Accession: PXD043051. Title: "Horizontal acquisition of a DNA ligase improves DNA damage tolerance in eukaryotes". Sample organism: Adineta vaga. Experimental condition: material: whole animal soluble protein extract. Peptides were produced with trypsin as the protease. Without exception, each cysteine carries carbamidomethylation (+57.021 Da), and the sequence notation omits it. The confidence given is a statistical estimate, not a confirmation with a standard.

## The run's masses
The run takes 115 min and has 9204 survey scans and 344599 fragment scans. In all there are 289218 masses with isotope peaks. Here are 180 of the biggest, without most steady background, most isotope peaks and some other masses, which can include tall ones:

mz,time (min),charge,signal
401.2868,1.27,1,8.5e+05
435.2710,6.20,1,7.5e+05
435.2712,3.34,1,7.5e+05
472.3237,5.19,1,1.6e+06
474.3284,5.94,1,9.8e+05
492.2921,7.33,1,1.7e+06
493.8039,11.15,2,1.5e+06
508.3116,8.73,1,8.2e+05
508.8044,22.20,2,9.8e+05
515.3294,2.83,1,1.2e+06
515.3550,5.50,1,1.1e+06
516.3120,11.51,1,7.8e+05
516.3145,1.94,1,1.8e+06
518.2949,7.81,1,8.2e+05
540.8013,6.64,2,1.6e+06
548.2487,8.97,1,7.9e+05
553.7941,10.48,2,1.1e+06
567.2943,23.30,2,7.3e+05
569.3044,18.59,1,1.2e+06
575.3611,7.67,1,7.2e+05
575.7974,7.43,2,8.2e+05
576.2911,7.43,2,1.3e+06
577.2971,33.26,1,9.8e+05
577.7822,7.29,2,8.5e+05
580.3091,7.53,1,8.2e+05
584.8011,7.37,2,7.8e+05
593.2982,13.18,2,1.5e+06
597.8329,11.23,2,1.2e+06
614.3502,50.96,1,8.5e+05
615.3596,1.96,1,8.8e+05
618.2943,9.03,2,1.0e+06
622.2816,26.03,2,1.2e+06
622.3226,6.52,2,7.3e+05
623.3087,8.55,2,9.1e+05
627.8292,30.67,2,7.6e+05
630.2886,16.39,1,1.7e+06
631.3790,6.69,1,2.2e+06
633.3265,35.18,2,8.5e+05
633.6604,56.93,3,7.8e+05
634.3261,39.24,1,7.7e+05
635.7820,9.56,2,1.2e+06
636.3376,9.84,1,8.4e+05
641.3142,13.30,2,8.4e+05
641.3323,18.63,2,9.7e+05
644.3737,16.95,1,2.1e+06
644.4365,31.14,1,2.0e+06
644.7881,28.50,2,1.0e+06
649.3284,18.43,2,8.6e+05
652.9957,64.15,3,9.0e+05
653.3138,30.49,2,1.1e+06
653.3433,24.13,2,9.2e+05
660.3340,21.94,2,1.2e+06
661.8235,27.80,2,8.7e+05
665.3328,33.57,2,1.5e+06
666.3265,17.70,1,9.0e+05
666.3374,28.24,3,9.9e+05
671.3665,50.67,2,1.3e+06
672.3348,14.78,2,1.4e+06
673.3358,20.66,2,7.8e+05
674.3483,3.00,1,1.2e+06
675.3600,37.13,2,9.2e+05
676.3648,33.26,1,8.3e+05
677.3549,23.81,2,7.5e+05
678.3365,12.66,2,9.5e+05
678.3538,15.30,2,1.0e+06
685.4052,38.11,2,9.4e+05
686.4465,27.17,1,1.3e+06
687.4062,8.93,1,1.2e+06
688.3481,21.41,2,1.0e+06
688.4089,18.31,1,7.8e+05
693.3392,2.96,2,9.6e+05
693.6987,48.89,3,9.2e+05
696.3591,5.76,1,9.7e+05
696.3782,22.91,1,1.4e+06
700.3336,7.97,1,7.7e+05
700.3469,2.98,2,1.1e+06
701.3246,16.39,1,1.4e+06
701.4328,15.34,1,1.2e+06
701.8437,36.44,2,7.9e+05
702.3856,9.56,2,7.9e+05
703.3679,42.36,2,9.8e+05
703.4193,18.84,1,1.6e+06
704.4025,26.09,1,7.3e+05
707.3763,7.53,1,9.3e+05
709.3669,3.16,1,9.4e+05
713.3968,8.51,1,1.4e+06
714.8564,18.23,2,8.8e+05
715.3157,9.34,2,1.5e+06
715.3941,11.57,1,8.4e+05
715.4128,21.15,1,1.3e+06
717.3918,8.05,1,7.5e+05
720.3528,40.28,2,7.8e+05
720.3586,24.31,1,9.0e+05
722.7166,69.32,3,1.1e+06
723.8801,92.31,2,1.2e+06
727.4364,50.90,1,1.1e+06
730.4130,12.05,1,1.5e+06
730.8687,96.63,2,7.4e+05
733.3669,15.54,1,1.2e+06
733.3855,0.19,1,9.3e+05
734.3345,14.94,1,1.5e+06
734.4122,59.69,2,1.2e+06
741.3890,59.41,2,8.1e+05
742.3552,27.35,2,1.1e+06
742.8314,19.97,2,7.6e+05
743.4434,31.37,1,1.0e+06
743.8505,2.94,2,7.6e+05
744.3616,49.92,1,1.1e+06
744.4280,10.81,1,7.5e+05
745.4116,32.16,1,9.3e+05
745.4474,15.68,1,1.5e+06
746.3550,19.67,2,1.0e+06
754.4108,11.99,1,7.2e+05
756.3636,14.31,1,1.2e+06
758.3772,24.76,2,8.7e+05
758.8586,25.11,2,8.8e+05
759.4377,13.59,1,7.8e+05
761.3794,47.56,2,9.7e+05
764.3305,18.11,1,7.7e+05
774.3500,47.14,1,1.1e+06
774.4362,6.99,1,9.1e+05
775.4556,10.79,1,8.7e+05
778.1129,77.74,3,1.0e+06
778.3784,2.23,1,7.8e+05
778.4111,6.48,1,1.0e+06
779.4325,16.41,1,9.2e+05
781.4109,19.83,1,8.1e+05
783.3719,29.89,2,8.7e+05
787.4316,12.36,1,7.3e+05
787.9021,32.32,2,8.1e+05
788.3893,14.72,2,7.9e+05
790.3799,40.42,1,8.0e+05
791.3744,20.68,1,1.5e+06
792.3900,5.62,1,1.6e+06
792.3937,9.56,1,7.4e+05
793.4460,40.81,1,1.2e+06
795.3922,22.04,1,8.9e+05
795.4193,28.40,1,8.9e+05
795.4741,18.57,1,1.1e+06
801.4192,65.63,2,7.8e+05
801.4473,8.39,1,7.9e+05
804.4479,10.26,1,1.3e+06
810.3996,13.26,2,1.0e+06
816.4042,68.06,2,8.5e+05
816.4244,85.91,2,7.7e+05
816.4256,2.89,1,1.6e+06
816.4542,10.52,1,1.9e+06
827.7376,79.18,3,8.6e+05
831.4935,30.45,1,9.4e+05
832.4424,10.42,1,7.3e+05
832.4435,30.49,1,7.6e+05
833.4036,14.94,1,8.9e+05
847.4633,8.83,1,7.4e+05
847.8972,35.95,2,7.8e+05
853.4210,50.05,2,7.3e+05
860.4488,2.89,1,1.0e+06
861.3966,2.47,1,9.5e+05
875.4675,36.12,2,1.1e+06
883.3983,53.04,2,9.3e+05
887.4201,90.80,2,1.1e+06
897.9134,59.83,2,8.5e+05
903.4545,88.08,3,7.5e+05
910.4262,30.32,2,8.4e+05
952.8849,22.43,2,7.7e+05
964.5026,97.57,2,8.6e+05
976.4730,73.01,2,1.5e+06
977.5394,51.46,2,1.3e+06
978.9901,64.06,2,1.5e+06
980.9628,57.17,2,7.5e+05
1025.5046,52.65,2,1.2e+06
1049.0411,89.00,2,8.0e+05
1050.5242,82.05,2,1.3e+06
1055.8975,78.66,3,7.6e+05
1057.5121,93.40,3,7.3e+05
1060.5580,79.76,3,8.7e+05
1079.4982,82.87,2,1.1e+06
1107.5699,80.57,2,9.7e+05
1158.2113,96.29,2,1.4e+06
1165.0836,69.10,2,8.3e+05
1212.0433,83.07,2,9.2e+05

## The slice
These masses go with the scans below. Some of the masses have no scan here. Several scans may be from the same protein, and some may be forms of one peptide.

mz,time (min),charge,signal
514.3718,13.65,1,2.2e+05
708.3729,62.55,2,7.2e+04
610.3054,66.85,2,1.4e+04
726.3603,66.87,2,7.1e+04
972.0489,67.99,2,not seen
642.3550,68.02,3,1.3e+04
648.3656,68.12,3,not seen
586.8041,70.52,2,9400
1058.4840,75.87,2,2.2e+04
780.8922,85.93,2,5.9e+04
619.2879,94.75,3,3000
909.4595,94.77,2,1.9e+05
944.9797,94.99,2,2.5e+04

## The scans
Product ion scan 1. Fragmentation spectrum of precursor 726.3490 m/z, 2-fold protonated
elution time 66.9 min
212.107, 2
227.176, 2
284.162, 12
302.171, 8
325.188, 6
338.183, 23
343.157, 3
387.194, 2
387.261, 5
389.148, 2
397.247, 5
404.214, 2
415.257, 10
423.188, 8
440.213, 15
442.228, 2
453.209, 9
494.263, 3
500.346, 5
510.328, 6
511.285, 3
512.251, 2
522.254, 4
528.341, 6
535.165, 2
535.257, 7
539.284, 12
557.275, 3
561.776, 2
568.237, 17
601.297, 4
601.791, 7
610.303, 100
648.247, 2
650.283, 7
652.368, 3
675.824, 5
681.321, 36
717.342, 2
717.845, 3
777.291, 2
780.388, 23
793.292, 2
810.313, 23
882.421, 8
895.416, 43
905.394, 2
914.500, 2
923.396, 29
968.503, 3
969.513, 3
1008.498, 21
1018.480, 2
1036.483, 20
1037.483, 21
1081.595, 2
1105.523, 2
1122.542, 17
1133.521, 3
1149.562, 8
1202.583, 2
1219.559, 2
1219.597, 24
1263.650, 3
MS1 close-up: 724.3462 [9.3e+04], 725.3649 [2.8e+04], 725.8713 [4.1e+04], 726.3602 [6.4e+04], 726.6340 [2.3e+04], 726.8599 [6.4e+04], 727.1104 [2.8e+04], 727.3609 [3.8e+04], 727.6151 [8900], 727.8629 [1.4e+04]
Peptide call: TMPNLDVIDDYR [65%] or TMPNIDVIDDYR [30%]
Source protein: VWFA domain-containing protein (BJG266_LOCUS45188, A0A816EWW6, Adineta steineri)
Fragment annotation (top candidate): y10^2+ (610.303) | y7 (895.416) | y5 (681.321) | y10 (1219.597) | y6 (780.388) | y2 (338.183) | y8 (1008.498) | y9 (1122.542) | y4 (568.237) | PNLD internal (440.213) | PNLDV internal (539.284) | y3 (453.209) | y10-NH3^2+ (601.791) | PNL internal (325.188) | y11^2+ (675.824) | y10-H2O^2+ (601.297) | PNLDVI internal (652.368) | b5 (557.275) | precursor-H2O^2+ 13C (717.845) | NLDV internal (442.228) | y9-NH3 (1105.523) | precursor-H2O^2+ (717.342) | y9^2+ (561.776)
Likely interfering peptide: TSLLLLCDMQEK (2+, m/z 725.87): b3 (302.171) | y3 (404.214) | b4 (415.257) | b5 (528.341) | y4 (535.257) | y5 (650.283) | y6 (810.313) | y7 (923.396) | y8 (1036.483) | y9 (1149.562)

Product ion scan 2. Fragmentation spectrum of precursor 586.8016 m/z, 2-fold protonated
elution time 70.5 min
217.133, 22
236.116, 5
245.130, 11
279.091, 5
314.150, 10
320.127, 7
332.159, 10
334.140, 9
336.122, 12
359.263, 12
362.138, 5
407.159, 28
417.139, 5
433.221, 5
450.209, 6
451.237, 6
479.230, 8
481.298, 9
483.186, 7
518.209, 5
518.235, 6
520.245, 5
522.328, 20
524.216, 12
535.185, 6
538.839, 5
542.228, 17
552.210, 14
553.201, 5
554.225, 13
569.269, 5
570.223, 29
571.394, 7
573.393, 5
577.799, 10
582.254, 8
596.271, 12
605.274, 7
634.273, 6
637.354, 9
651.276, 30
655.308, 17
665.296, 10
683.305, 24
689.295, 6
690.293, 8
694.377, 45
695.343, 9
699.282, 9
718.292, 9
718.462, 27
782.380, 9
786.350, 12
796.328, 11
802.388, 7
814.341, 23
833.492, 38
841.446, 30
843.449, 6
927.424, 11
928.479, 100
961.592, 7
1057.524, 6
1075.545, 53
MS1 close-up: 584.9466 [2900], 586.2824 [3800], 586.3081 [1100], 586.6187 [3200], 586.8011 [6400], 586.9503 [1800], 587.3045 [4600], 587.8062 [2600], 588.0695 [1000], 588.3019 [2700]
Peptide call: PFSFGDYIVK [99%]
Source protein: VWFA domain-containing protein (BJG266_LOCUS45188, A0A816EWW6, Adineta steineri)
Fragment annotation: y8 (928.479) | y9 (1075.545) | y6 (694.377) | b6 (651.276) | y7 (841.446) | SFGD internal (407.159) | b7 (814.341) | a2 (217.133) | y4 (522.328) | y3 (359.263) | GDY internal (336.122) | a7 (786.350) | b7-H2O (796.328) | b8 (927.424) | b2 (245.130) | precursor-H2O^2+ (577.799) | b3-H2O (314.150) | b3 (332.159) | y5 (637.354) | b4 (479.230) | FGDY internal (483.186) | FGD internal (320.127) | b5-H2O (518.235)

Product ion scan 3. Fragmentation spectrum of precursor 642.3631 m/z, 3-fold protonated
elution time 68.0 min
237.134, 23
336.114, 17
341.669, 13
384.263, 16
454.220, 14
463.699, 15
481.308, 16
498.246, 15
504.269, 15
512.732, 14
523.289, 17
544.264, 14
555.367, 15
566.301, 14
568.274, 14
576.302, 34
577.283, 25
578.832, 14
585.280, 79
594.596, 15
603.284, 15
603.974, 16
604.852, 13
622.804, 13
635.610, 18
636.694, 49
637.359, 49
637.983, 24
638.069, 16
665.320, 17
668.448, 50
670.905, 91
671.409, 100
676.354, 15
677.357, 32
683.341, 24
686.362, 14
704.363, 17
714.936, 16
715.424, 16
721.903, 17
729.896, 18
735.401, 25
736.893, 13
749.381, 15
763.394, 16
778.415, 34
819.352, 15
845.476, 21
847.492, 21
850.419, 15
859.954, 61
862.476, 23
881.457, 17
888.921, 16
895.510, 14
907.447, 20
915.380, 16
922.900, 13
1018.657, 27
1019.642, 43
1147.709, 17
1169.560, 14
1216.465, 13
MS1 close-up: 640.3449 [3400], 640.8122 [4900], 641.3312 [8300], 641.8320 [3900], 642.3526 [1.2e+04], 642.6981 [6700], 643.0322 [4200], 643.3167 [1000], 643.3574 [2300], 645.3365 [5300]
Peptide call: HVFNSPPQGLT(-18.01)PLVPALR [85%]
Source protein: VWFA domain-containing protein (BJG266_LOCUS45188, A0A816EWW6, Adineta steineri)
Fragment annotation: y13^2+ 13C (671.409) | y13^2+ (670.905) | b5 (585.280) | y6 (668.448) | precursor-NH3^3+ (636.694) | b13-NH3^2+ (677.357) | y10 (1018.657) | b14^2+ (735.401) | b2 (237.134) | b8 (907.447) | y9^2+ (481.308) | b4 (498.246) | y5 (555.367) | b8^2+ (454.220) | b6^2+ (341.669)

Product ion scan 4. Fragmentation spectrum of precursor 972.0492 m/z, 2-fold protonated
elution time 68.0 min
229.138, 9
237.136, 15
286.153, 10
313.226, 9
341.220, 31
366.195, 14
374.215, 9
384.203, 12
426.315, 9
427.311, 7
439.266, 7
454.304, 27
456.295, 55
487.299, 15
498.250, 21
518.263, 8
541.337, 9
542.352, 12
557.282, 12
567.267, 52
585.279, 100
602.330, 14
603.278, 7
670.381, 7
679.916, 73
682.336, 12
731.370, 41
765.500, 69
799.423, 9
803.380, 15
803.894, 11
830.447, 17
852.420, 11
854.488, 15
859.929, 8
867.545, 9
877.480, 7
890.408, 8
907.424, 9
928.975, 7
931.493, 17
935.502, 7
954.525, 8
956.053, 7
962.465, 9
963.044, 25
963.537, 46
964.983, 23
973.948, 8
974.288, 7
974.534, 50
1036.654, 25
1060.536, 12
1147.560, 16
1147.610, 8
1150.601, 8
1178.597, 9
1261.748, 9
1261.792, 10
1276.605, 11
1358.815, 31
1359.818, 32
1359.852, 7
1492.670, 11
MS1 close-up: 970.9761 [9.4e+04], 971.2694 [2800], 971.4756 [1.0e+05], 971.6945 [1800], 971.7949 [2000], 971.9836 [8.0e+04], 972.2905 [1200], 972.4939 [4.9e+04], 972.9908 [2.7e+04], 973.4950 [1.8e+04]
Compared with scan 3, this peptide measures about 18.02 Da heavier. The peaks in common include that scan's b2, b4 and b5. Shifted by that mass, divided by the ion's charge: scan 3's y10 to 1036.654, y13^2+ to 679.916.
Peptide call: HVFNSPPQGLTPLVPALR [90%]
Source protein: VWFA domain-containing protein (BJG266_LOCUS45188, A0A816EWW6, Adineta steineri)
Fragment annotation: b5 (585.279) | y13^2+ (679.916) | y7 (765.500) | y4 (456.295) | b5-H2O (567.267) | precursor-NH3^2+ (963.537) | y13 13C (1359.818) | y13 (1358.815) | precursor-H2O^2+ (963.044) | y10 (1036.654) | b4 (498.250) | b2 (237.136) | b3-H2O (366.195) | b3 (384.203) | b6 (682.336) | b10-NH3 (1060.536) | a5 (557.282) | b8 (907.424) | b11 (1178.597) | y12 (1261.748) | b8-NH3 (890.408) | a11 (1150.601) | y4-NH3 (439.266)

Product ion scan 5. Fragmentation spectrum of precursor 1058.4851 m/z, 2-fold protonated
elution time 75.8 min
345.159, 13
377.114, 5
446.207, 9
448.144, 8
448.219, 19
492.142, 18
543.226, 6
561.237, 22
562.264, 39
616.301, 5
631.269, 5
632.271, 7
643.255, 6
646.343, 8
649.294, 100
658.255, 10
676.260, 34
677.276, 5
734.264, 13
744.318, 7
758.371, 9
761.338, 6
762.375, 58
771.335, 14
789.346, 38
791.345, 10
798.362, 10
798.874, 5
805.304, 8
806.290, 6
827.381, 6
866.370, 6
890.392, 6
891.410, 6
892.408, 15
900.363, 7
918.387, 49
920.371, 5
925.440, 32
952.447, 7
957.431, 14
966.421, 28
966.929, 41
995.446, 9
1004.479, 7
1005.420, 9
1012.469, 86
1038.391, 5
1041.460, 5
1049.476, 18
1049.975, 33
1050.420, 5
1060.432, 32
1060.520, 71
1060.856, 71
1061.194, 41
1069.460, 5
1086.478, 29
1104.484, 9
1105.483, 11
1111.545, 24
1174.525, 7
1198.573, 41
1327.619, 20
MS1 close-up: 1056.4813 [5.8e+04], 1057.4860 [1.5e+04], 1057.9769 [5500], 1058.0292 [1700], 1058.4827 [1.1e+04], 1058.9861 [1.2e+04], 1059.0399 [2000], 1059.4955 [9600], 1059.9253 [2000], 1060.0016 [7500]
Peptide call: LACTDDLESVSYLSNWDK [99%]
Source protein: VWFA domain-containing protein (BJG266_LOCUS45188, A0A816EWW6, Adineta steineri)
Fragment annotation: y5 (649.294) | y8 (1012.469) | y6 (762.375) | b8 (918.387) | y16^2+ 13C (966.929) | y10 (1198.573) | y4 (562.264) | b7 (789.346) | b6 (676.260) | precursor-NH3^2+ (1049.975) | y7 (925.440) | b10-H2O (1086.478) | y16^2+ (966.421) | y9 (1111.545) | b5 (561.237) | y11 (1327.619) | y3 (448.219) | precursor-H2O^2+ (1049.476) | CTDD internal (492.142) | b7-H2O (771.335) | b3 (345.159) | b10 13C (1105.483) | b6-H2O (658.255) | b10 (1104.484) | b4 (446.207) | b9 (1005.420) | y8-NH3 (995.446) | y5-NH3 (632.271) | a8 (890.392) | b5-H2O (543.226) | CTD internal (377.114)

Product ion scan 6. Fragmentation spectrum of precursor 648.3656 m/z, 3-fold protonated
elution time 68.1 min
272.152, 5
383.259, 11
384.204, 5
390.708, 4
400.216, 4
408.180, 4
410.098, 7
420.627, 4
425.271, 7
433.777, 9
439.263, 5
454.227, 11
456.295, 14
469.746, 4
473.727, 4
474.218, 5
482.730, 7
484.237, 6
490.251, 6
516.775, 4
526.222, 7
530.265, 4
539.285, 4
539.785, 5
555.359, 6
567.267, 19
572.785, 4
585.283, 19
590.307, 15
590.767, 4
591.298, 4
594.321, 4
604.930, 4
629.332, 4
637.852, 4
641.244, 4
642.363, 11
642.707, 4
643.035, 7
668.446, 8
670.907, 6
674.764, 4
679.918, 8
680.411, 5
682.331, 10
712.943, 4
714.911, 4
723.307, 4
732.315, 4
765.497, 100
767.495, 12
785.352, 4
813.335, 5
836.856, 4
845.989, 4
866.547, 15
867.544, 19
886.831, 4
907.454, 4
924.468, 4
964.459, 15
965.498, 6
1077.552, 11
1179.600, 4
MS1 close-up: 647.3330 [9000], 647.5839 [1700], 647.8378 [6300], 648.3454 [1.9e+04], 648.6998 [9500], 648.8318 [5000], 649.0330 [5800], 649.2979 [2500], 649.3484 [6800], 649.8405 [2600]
The same neutral mass as scan 4, in a different charge state and at about the same time. Shared peaks include that scan's b3, b5, b6, y4, y7 and y13^2+.
Peptide call: HVFNSPPQGLTPLVPALR [99%]
Source protein: VWFA domain-containing protein (BJG266_LOCUS45188, A0A816EWW6, Adineta steineri)
Fragment annotation: y7 (765.497) | b5-H2O (567.267) | b5 (585.283) | y8 (866.547) | b9 (964.459) | y4 (456.295) | b10 (1077.552) | precursor-H2O^3+ (642.363) | y7^2+ (383.259) | b8^2+ (454.227) | b6 (682.331) | y8^2+ (433.777) | y13^2+ (679.918) | y6 (668.446) | b9^2+ (482.730) | y8-NH3^2+ (425.271) | y13-H2O^2+ (670.907) | y5 (555.359) | b10^2+ 13C (539.785) | b3 (384.204) | y4-NH3 (439.263) | b9-NH3^2+ (474.218) | b10^2+ (539.285) | y14-NH3^2+ (714.911) | b9-H2O^2+ (473.727) | b8 (907.454) | b10-H2O^2+ (530.265) | b12-H2O^2+ (629.332)

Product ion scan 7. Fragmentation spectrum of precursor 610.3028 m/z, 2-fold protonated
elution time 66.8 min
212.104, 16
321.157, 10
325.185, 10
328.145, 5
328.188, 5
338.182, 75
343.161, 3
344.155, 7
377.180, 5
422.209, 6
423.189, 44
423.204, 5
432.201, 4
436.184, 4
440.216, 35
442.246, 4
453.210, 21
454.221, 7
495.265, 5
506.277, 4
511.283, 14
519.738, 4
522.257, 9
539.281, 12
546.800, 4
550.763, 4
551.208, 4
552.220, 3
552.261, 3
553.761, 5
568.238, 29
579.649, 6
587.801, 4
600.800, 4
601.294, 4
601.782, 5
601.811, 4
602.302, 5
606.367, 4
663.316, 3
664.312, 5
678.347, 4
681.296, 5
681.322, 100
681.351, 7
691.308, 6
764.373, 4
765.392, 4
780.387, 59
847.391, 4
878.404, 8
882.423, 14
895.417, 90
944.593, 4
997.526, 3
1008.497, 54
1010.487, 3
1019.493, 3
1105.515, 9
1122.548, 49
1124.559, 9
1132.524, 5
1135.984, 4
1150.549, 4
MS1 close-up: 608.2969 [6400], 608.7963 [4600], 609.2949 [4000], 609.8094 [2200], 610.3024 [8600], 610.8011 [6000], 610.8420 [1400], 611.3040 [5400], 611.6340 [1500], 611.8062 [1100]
Peptide call: PNIDVIDDYR [50%] or PNLDVIDDYR [50%]
Source protein: VWFA domain-containing protein (BJG266_LOCUS45188, A0A816EWW6, Adineta steineri)
Fragment annotation (top candidate): y5 (681.322) | y7 (895.417) | y2 (338.182) | y6 (780.387) | y8 (1008.497) | y9 (1122.548) | b4-NH3 (423.189) | b4 (440.216) | y4 (568.238) | y3 (453.210) | b2 (212.104) | b8 (882.423) | b5 (539.281) | b3 (325.185) | y2-NH3 (321.157) | y9-NH3 (1105.515) | b5-NH3 (522.257) | y7-NH3 (878.404) | b4-H2O (422.209) | IDV internal (328.188) | precursor-NH3^2+ (601.782) | y3-NH3 (436.184) | precursor-H2O^2+ (601.294) | y4-NH3 (551.208) | y5-H2O (663.316) | NID internal (343.161)

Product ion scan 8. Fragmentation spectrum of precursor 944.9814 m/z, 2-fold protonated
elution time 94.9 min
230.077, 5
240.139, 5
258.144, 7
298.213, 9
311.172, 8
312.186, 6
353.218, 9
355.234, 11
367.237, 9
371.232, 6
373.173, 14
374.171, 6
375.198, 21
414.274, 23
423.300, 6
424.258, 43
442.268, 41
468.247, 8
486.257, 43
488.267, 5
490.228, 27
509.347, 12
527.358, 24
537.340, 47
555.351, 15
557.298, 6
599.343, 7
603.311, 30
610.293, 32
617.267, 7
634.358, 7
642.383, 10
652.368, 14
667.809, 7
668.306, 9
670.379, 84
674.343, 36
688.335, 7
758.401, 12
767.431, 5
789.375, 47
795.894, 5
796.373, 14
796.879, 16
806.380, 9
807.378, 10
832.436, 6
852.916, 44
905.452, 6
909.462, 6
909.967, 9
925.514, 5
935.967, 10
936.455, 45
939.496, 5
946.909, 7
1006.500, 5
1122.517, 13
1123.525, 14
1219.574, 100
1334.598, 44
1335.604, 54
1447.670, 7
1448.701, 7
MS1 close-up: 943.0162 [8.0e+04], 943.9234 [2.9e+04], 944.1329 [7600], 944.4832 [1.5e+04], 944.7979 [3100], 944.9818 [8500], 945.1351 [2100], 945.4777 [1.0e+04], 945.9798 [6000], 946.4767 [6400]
Peptide call: ALLGSIDPWFDALDERA [99%]
Source protein: VWFA domain-containing protein (BJG266_LOCUS45188, A0A816EWW6, Adineta steineri)
Fragment annotation: y10 (1219.574) | b7 (670.379) | y11 13C (1335.604) | b6-H2O (537.340) | y7 (789.375) | y8 (936.455) | y15^2+ (852.916) | y11 (1334.598) | b5-H2O (424.258) | b5 (442.268) | y6 (674.343) | y10^2+ (610.293) | y5 (603.311) | y4 (490.228) | a6 (527.358) | a5 (414.274) | y3 (375.198) | y14^2+ 13C (796.879) | b6 (555.351) | y9 13C (1123.525) | y14^2+ (796.373) | GSID internal (373.173) | b7-H2O (652.368) | y9 (1122.517) | b4 (355.234) | precursor-H2O^2+ (935.967) | a7 (642.383) | y11^2+ 13C (668.306) | y16^2+ 13C (909.967) | b3 (298.213) | y12 (1447.670) | LGS internal (258.144) | y11^2+ (667.809) | y16^2+ (909.462) | LLGS internal (371.232) | b8 (767.431)

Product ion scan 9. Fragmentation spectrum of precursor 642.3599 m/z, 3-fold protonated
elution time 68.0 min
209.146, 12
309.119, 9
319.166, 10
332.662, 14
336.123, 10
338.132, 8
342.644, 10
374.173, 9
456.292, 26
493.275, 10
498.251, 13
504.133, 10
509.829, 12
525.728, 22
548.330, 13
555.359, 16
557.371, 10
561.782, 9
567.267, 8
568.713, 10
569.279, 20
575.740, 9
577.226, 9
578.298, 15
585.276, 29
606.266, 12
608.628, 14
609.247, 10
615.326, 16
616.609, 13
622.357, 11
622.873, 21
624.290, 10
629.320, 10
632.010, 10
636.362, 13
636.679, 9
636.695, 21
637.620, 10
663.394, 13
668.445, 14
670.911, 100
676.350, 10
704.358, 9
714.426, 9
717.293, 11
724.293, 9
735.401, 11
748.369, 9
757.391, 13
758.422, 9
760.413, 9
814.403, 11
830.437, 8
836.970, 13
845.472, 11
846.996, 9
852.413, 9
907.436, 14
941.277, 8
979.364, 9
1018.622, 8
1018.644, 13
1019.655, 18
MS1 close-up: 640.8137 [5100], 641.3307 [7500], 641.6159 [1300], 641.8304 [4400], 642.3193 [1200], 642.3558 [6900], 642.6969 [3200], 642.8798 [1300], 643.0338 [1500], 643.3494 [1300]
Peptide call: HVFNSPPQGLT(-18.01)PLVPALR [35%]
Source protein: VWFA domain-containing protein (BJG266_LOCUS45188, A0A816EWW6, Adineta steineri), if the peptide is right
Fragment annotation: y13^2+ (670.911) | b5 (585.276) | y4 (456.292) | precursor-NH3^3+ (636.695) | y5 (555.359) | b8 (907.436) | y6 (668.445) | b6-H2O^2+ (332.662) | y10 (1018.644) | precursor-H2O^3+ (636.362) | b4 (498.251) | y10^2+ (509.829) | b14^2+ (735.401) | b12^2+ (629.320) | PPQGL internal (493.275) | y14^2+ (714.426) | b5-H2O (567.267)

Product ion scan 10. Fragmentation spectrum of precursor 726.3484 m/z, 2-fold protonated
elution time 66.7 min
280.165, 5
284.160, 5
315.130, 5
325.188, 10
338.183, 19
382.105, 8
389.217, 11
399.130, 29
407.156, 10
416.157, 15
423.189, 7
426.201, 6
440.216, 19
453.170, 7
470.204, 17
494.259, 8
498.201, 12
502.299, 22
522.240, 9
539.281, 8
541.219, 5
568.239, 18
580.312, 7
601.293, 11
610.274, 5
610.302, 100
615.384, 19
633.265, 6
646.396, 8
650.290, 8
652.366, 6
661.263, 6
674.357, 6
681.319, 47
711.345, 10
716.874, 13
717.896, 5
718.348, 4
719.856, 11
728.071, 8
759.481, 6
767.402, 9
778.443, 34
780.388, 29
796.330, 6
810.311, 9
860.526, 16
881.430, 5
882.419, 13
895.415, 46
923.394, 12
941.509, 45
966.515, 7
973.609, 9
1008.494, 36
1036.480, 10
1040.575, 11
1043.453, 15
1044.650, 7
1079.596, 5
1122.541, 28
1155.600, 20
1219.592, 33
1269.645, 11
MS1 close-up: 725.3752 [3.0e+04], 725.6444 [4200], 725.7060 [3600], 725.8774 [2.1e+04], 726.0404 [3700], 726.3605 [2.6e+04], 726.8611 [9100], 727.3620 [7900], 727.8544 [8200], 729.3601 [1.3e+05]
Peptide call: TMPNLDVIDDYR [65%] or TMPNIDVIDDYR [30%]
Source protein: VWFA domain-containing protein (BJG266_LOCUS45188, A0A816EWW6, Adineta steineri)
Fragment annotation (top candidate): y10^2+ (610.302) | y5 (681.319) | y7 (895.415) | y8 (1008.494) | y10 (1219.592) | y6 (780.388) | y9 (1122.541) | PNLD internal (440.216) | y2 (338.183) | y4 (568.239) | y10-H2O^2+ (601.293) | PNL internal (325.188) | PNLDV internal (539.281) | PNLDVI internal (652.366)

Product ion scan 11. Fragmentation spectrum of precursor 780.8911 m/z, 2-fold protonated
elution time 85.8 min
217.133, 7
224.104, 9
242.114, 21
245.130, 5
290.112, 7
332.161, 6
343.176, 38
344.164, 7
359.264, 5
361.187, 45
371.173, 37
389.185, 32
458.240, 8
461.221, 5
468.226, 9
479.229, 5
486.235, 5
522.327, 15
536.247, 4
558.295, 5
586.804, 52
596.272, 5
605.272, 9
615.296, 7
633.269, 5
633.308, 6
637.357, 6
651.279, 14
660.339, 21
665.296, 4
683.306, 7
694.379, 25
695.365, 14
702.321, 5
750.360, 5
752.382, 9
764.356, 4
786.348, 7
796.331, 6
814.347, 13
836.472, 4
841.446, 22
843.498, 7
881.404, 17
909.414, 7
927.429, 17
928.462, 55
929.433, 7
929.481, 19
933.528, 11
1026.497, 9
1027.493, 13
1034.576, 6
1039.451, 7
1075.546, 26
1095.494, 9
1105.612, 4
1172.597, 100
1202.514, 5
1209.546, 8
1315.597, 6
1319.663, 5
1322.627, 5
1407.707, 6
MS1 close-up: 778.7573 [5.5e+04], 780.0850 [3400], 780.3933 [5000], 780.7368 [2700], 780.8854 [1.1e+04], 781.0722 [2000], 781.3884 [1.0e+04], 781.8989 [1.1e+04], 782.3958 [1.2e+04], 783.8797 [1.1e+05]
Against scan 2, the neutral mass is about 388.18 Da heavier. Shared peaks include scan 2's y3, y4, y5, y6, y7 and y9. Moved by the same mass: that scan's b2 to 633.308 (b6 here), b6 to 1039.451 (b10 here), b7 to 1202.514 (b11 here), b8 to 1315.597 (b12 here).
Peptide call: GPSFPFSFGDYIVK [99%]
Source protein: VWFA domain-containing protein (BJG266_LOCUS45188, A0A816EWW6, Adineta steineri)
Fragment annotation: y10 (1172.597) | y10^2+ (586.804) | a4 (361.187) | b4-H2O (371.173) | b4 (389.185) | y9 (1075.546) | y6 (694.379) | y7 (841.446) | b3 (242.114) | y11^2+ (660.339) | y4 (522.327) | PFSFGD internal (651.279) | b3-H2O (224.104) | y13^2+ (752.382) | b5-H2O (468.226) | a5 (458.240) | b6-H2O (615.296) | FP-CO internal (217.133) | b10 (1039.451) | y5 (637.357) | PSF internal (332.161) | b12 (1315.597) | b6 (633.308) | SFPF internal (479.229) | y11 (1319.663) | b11 (1202.514) | FP internal (245.130) | b7-H2O (702.321) | b5 (486.235) | y3 (359.264) | PFSFG internal (536.247)

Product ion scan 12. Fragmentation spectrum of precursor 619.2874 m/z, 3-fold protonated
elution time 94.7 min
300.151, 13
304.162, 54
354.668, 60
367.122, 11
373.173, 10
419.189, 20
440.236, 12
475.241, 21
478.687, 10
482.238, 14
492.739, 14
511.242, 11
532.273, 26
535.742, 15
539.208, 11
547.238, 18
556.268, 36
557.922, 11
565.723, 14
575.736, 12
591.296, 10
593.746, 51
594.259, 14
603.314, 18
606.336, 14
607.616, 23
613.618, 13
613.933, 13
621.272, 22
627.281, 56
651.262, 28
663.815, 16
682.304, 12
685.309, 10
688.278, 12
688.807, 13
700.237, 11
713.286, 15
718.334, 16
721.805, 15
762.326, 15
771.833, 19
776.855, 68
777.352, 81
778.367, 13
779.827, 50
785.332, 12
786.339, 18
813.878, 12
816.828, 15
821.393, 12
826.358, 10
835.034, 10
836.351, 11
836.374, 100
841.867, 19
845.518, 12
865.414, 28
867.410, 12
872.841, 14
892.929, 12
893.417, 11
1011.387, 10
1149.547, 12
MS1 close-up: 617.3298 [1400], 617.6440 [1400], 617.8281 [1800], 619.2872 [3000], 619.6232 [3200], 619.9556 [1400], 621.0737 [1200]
Against scan 8, the neutral mass is about 33.11 Da lighter. Moved by the same mass, divided by the ion's charge: scan 8's y11^2+ to 651.262 (y10^2+ here), y14^2+ to 779.827 (y13^2+ here), y15^2+ to 836.374 (y14^2+ here), y16^2+ to 892.929 (y15^2+ here).
Peptide call: ALLGSIDPWFDALDER, carrying a calcium ion in place of two protons (+37.947 Da) at an undetermined site [90%]
Source protein: VWFA domain-containing protein (BJG266_LOCUS45188, A0A816EWW6, Adineta steineri)
Fragment annotation: y14^2+ (836.374) | y2 (304.162) | y13^2+ (779.827) | y10^2+ (651.262) | y7 (865.414) | y4 (532.273) | y3 (419.189) | y5 (603.314) | y6 (718.334) | precursor-NH3^3+ (613.618) | y15^2+ (892.929) | y14^3+ (557.922)

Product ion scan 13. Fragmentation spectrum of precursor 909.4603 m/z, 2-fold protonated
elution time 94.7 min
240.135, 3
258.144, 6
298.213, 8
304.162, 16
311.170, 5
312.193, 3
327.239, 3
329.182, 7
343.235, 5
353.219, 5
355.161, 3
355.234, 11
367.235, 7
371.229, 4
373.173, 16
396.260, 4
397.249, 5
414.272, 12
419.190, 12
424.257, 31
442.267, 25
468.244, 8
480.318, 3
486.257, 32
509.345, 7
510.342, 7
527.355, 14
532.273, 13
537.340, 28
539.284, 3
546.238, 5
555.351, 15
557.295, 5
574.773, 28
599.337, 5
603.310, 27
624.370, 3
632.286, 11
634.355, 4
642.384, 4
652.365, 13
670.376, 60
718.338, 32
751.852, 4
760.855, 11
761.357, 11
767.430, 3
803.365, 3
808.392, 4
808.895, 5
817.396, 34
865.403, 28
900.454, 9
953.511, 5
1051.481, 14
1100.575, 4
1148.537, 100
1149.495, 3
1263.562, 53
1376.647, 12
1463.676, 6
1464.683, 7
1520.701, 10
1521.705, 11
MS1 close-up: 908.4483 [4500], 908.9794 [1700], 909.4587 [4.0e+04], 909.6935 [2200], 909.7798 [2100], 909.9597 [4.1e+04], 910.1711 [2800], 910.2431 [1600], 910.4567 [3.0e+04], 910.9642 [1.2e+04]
Relative to scan 12, the neutral mass is about 37.93 Da lighter. Recurring here: scan 12's y2, y3, y4, y5, y6 and y7. Shifted by that mass, divided by the ion's charge: that scan's y10^2+ to 632.286, y13^2+ to 760.855, y14^2+ to 817.396.
Peptide call: ALLGSIDPWFDALDER [99%]
Source protein: VWFA domain-containing protein (BJG266_LOCUS45188, A0A816EWW6, Adineta steineri)
Fragment annotation: y9 (1148.537) | b7 (670.376) | y10 (1263.562) | y14^2+ (817.396) | y6 (718.338) | b5-H2O (424.257) | y9^2+ (574.773) | b6-H2O (537.340) | y7 (865.403) | y5 (603.310) | b5 (442.267) | GSID internal (373.173) | y2 (304.162) | b6 (555.351) | a6 (527.355) | y8 (1051.481) | y4 (532.273) | b7-H2O (652.365) | y3 (419.190) | a5 (414.272) | y11 (1376.647) | y10^2+ (632.286) | b4 (355.234) | y13 13C (1521.705) | y13^2+ 13C (761.357) | y13^2+ (760.855) | y13 (1520.701) | precursor-H2O^2+ (900.454) | b3 (298.213) | y12 13C (1464.683) | LGS internal (258.144) | y12 (1463.676) | y14-H2O^2+ 13C (808.895) | b9 (953.511) | DPWF internal (546.238) | LLGS internal (371.229) | y14-H2O^2+ (808.392) | b10 (1100.575) | y13-H2O^2+ (751.852) | a7 (642.384) | LGS-H2O internal (240.135) | b8 (767.430) | a4 (327.239)

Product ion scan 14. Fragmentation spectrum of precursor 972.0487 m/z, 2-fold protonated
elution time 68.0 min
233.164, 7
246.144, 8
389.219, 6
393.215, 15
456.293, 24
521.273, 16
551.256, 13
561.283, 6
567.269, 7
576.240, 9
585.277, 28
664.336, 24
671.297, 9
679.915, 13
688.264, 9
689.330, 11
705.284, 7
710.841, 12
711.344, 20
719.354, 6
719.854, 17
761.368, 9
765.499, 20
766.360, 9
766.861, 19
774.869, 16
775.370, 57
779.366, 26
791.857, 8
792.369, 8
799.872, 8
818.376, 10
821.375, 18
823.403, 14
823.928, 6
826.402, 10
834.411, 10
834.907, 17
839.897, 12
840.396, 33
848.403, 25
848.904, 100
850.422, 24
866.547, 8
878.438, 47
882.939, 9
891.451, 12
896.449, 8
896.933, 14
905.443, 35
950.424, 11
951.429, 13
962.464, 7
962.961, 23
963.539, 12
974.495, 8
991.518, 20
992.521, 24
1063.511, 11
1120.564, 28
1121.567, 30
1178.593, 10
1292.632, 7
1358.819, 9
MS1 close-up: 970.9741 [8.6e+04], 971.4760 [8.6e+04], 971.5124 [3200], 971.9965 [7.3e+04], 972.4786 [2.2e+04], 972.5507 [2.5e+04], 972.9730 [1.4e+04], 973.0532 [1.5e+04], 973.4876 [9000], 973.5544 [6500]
Same precursor as scan 4 and at about the same time. Shared peaks include scan 4's b5, b11, y4, y7, y13 and y13^2+.
Peptide call: HVFNSPPQGLTPLVPALR [60%]
Source protein: VWFA domain-containing protein (BJG266_LOCUS45188, A0A816EWW6, Adineta steineri), if the peptide is right
Fragment annotation: b5 (585.277) | y4 (456.293) | y7 (765.499) | y13^2+ (679.915) | precursor-NH3^2+ (963.539) | b11 (1178.593) | b7-H2O (761.368) | y13 (1358.819) | y8 (866.547) | b5-H2O (567.269)

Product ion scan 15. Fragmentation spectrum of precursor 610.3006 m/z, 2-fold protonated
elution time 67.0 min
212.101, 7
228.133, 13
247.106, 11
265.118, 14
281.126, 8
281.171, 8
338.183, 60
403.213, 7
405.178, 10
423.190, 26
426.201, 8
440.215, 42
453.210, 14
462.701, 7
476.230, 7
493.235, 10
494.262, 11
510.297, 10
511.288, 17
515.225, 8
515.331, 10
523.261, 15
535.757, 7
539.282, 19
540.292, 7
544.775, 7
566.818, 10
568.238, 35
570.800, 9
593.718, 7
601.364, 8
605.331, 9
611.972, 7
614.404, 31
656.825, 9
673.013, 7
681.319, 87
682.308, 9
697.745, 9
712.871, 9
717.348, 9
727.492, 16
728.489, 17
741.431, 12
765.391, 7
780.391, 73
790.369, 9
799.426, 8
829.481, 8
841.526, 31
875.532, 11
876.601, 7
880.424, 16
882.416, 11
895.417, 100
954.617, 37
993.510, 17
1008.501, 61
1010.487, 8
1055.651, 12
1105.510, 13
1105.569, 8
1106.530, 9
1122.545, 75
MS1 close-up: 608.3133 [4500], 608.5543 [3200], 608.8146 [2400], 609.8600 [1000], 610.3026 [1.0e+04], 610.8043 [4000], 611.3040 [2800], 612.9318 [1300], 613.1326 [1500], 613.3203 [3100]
Peptide call: PNIDVIDDYR [50%] or PNLDVIDDYR [50%]
Source protein: VWFA domain-containing protein (BJG266_LOCUS45188, A0A816EWW6, Adineta steineri)
Fragment annotation (top candidate): y7 (895.417) | y5 (681.319) | y9 (1122.545) | y6 (780.391) | y8 (1008.501) | y2 (338.183) | b4 (440.215) | y4 (568.238) | b4-NH3 (423.190) | b5 (539.282) | a5 (511.288) | y3 (453.210) | NI internal (228.133) | y9-NH3 (1105.510) | b8 (882.416) | b2 (212.101)

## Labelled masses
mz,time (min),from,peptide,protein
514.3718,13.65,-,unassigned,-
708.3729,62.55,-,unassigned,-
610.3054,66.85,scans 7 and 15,PNIDVIDDYR (I or L uncertain),VWFA domain-containing protein (A0A816EWW6)
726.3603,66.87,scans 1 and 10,TMPNLDVIDDYR (I or L uncertain),VWFA domain-containing protein (A0A816EWW6)
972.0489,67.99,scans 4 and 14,HVFNSPPQGLTPLVPALR,VWFA domain-containing protein (A0A816EWW6)
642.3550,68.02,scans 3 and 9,HVFNSPPQGLT(-18.01)PLVPALR,VWFA domain-containing protein (A0A816EWW6)
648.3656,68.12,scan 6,HVFNSPPQGLTPLVPALR,VWFA domain-containing protein (A0A816EWW6)
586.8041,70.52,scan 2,PFSFGDYIVK,VWFA domain-containing protein (A0A816EWW6)
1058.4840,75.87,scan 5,LACTDDLESVSYLSNWDK,VWFA domain-containing protein (A0A816EWW6)
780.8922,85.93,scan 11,GPSFPFSFGDYIVK,VWFA domain-containing protein (A0A816EWW6)
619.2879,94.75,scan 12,ALLGSIDPWFDALDER + a calcium ion in place of two protons (+37.947 Da) (site open),VWFA domain-containing protein (A0A816EWW6)
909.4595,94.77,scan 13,ALLGSIDPWFDALDER,VWFA domain-containing protein (A0A816EWW6)
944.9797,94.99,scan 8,ALLGSIDPWFDALDERA,VWFA domain-containing protein (A0A816EWW6)

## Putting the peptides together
- Scans 1, 2, 3, 4, 5, 6, 7, 8, 10, 11, 12, 13 and 15: 8 peptides of VWFA domain-containing protein (BJG266_LOCUS45188, A0A816EWW6, Adineta steineri). These scans cover residues 305-322, 376-405 and 416-446 of its 446 residues. Scans 9 and 14 may belong here too.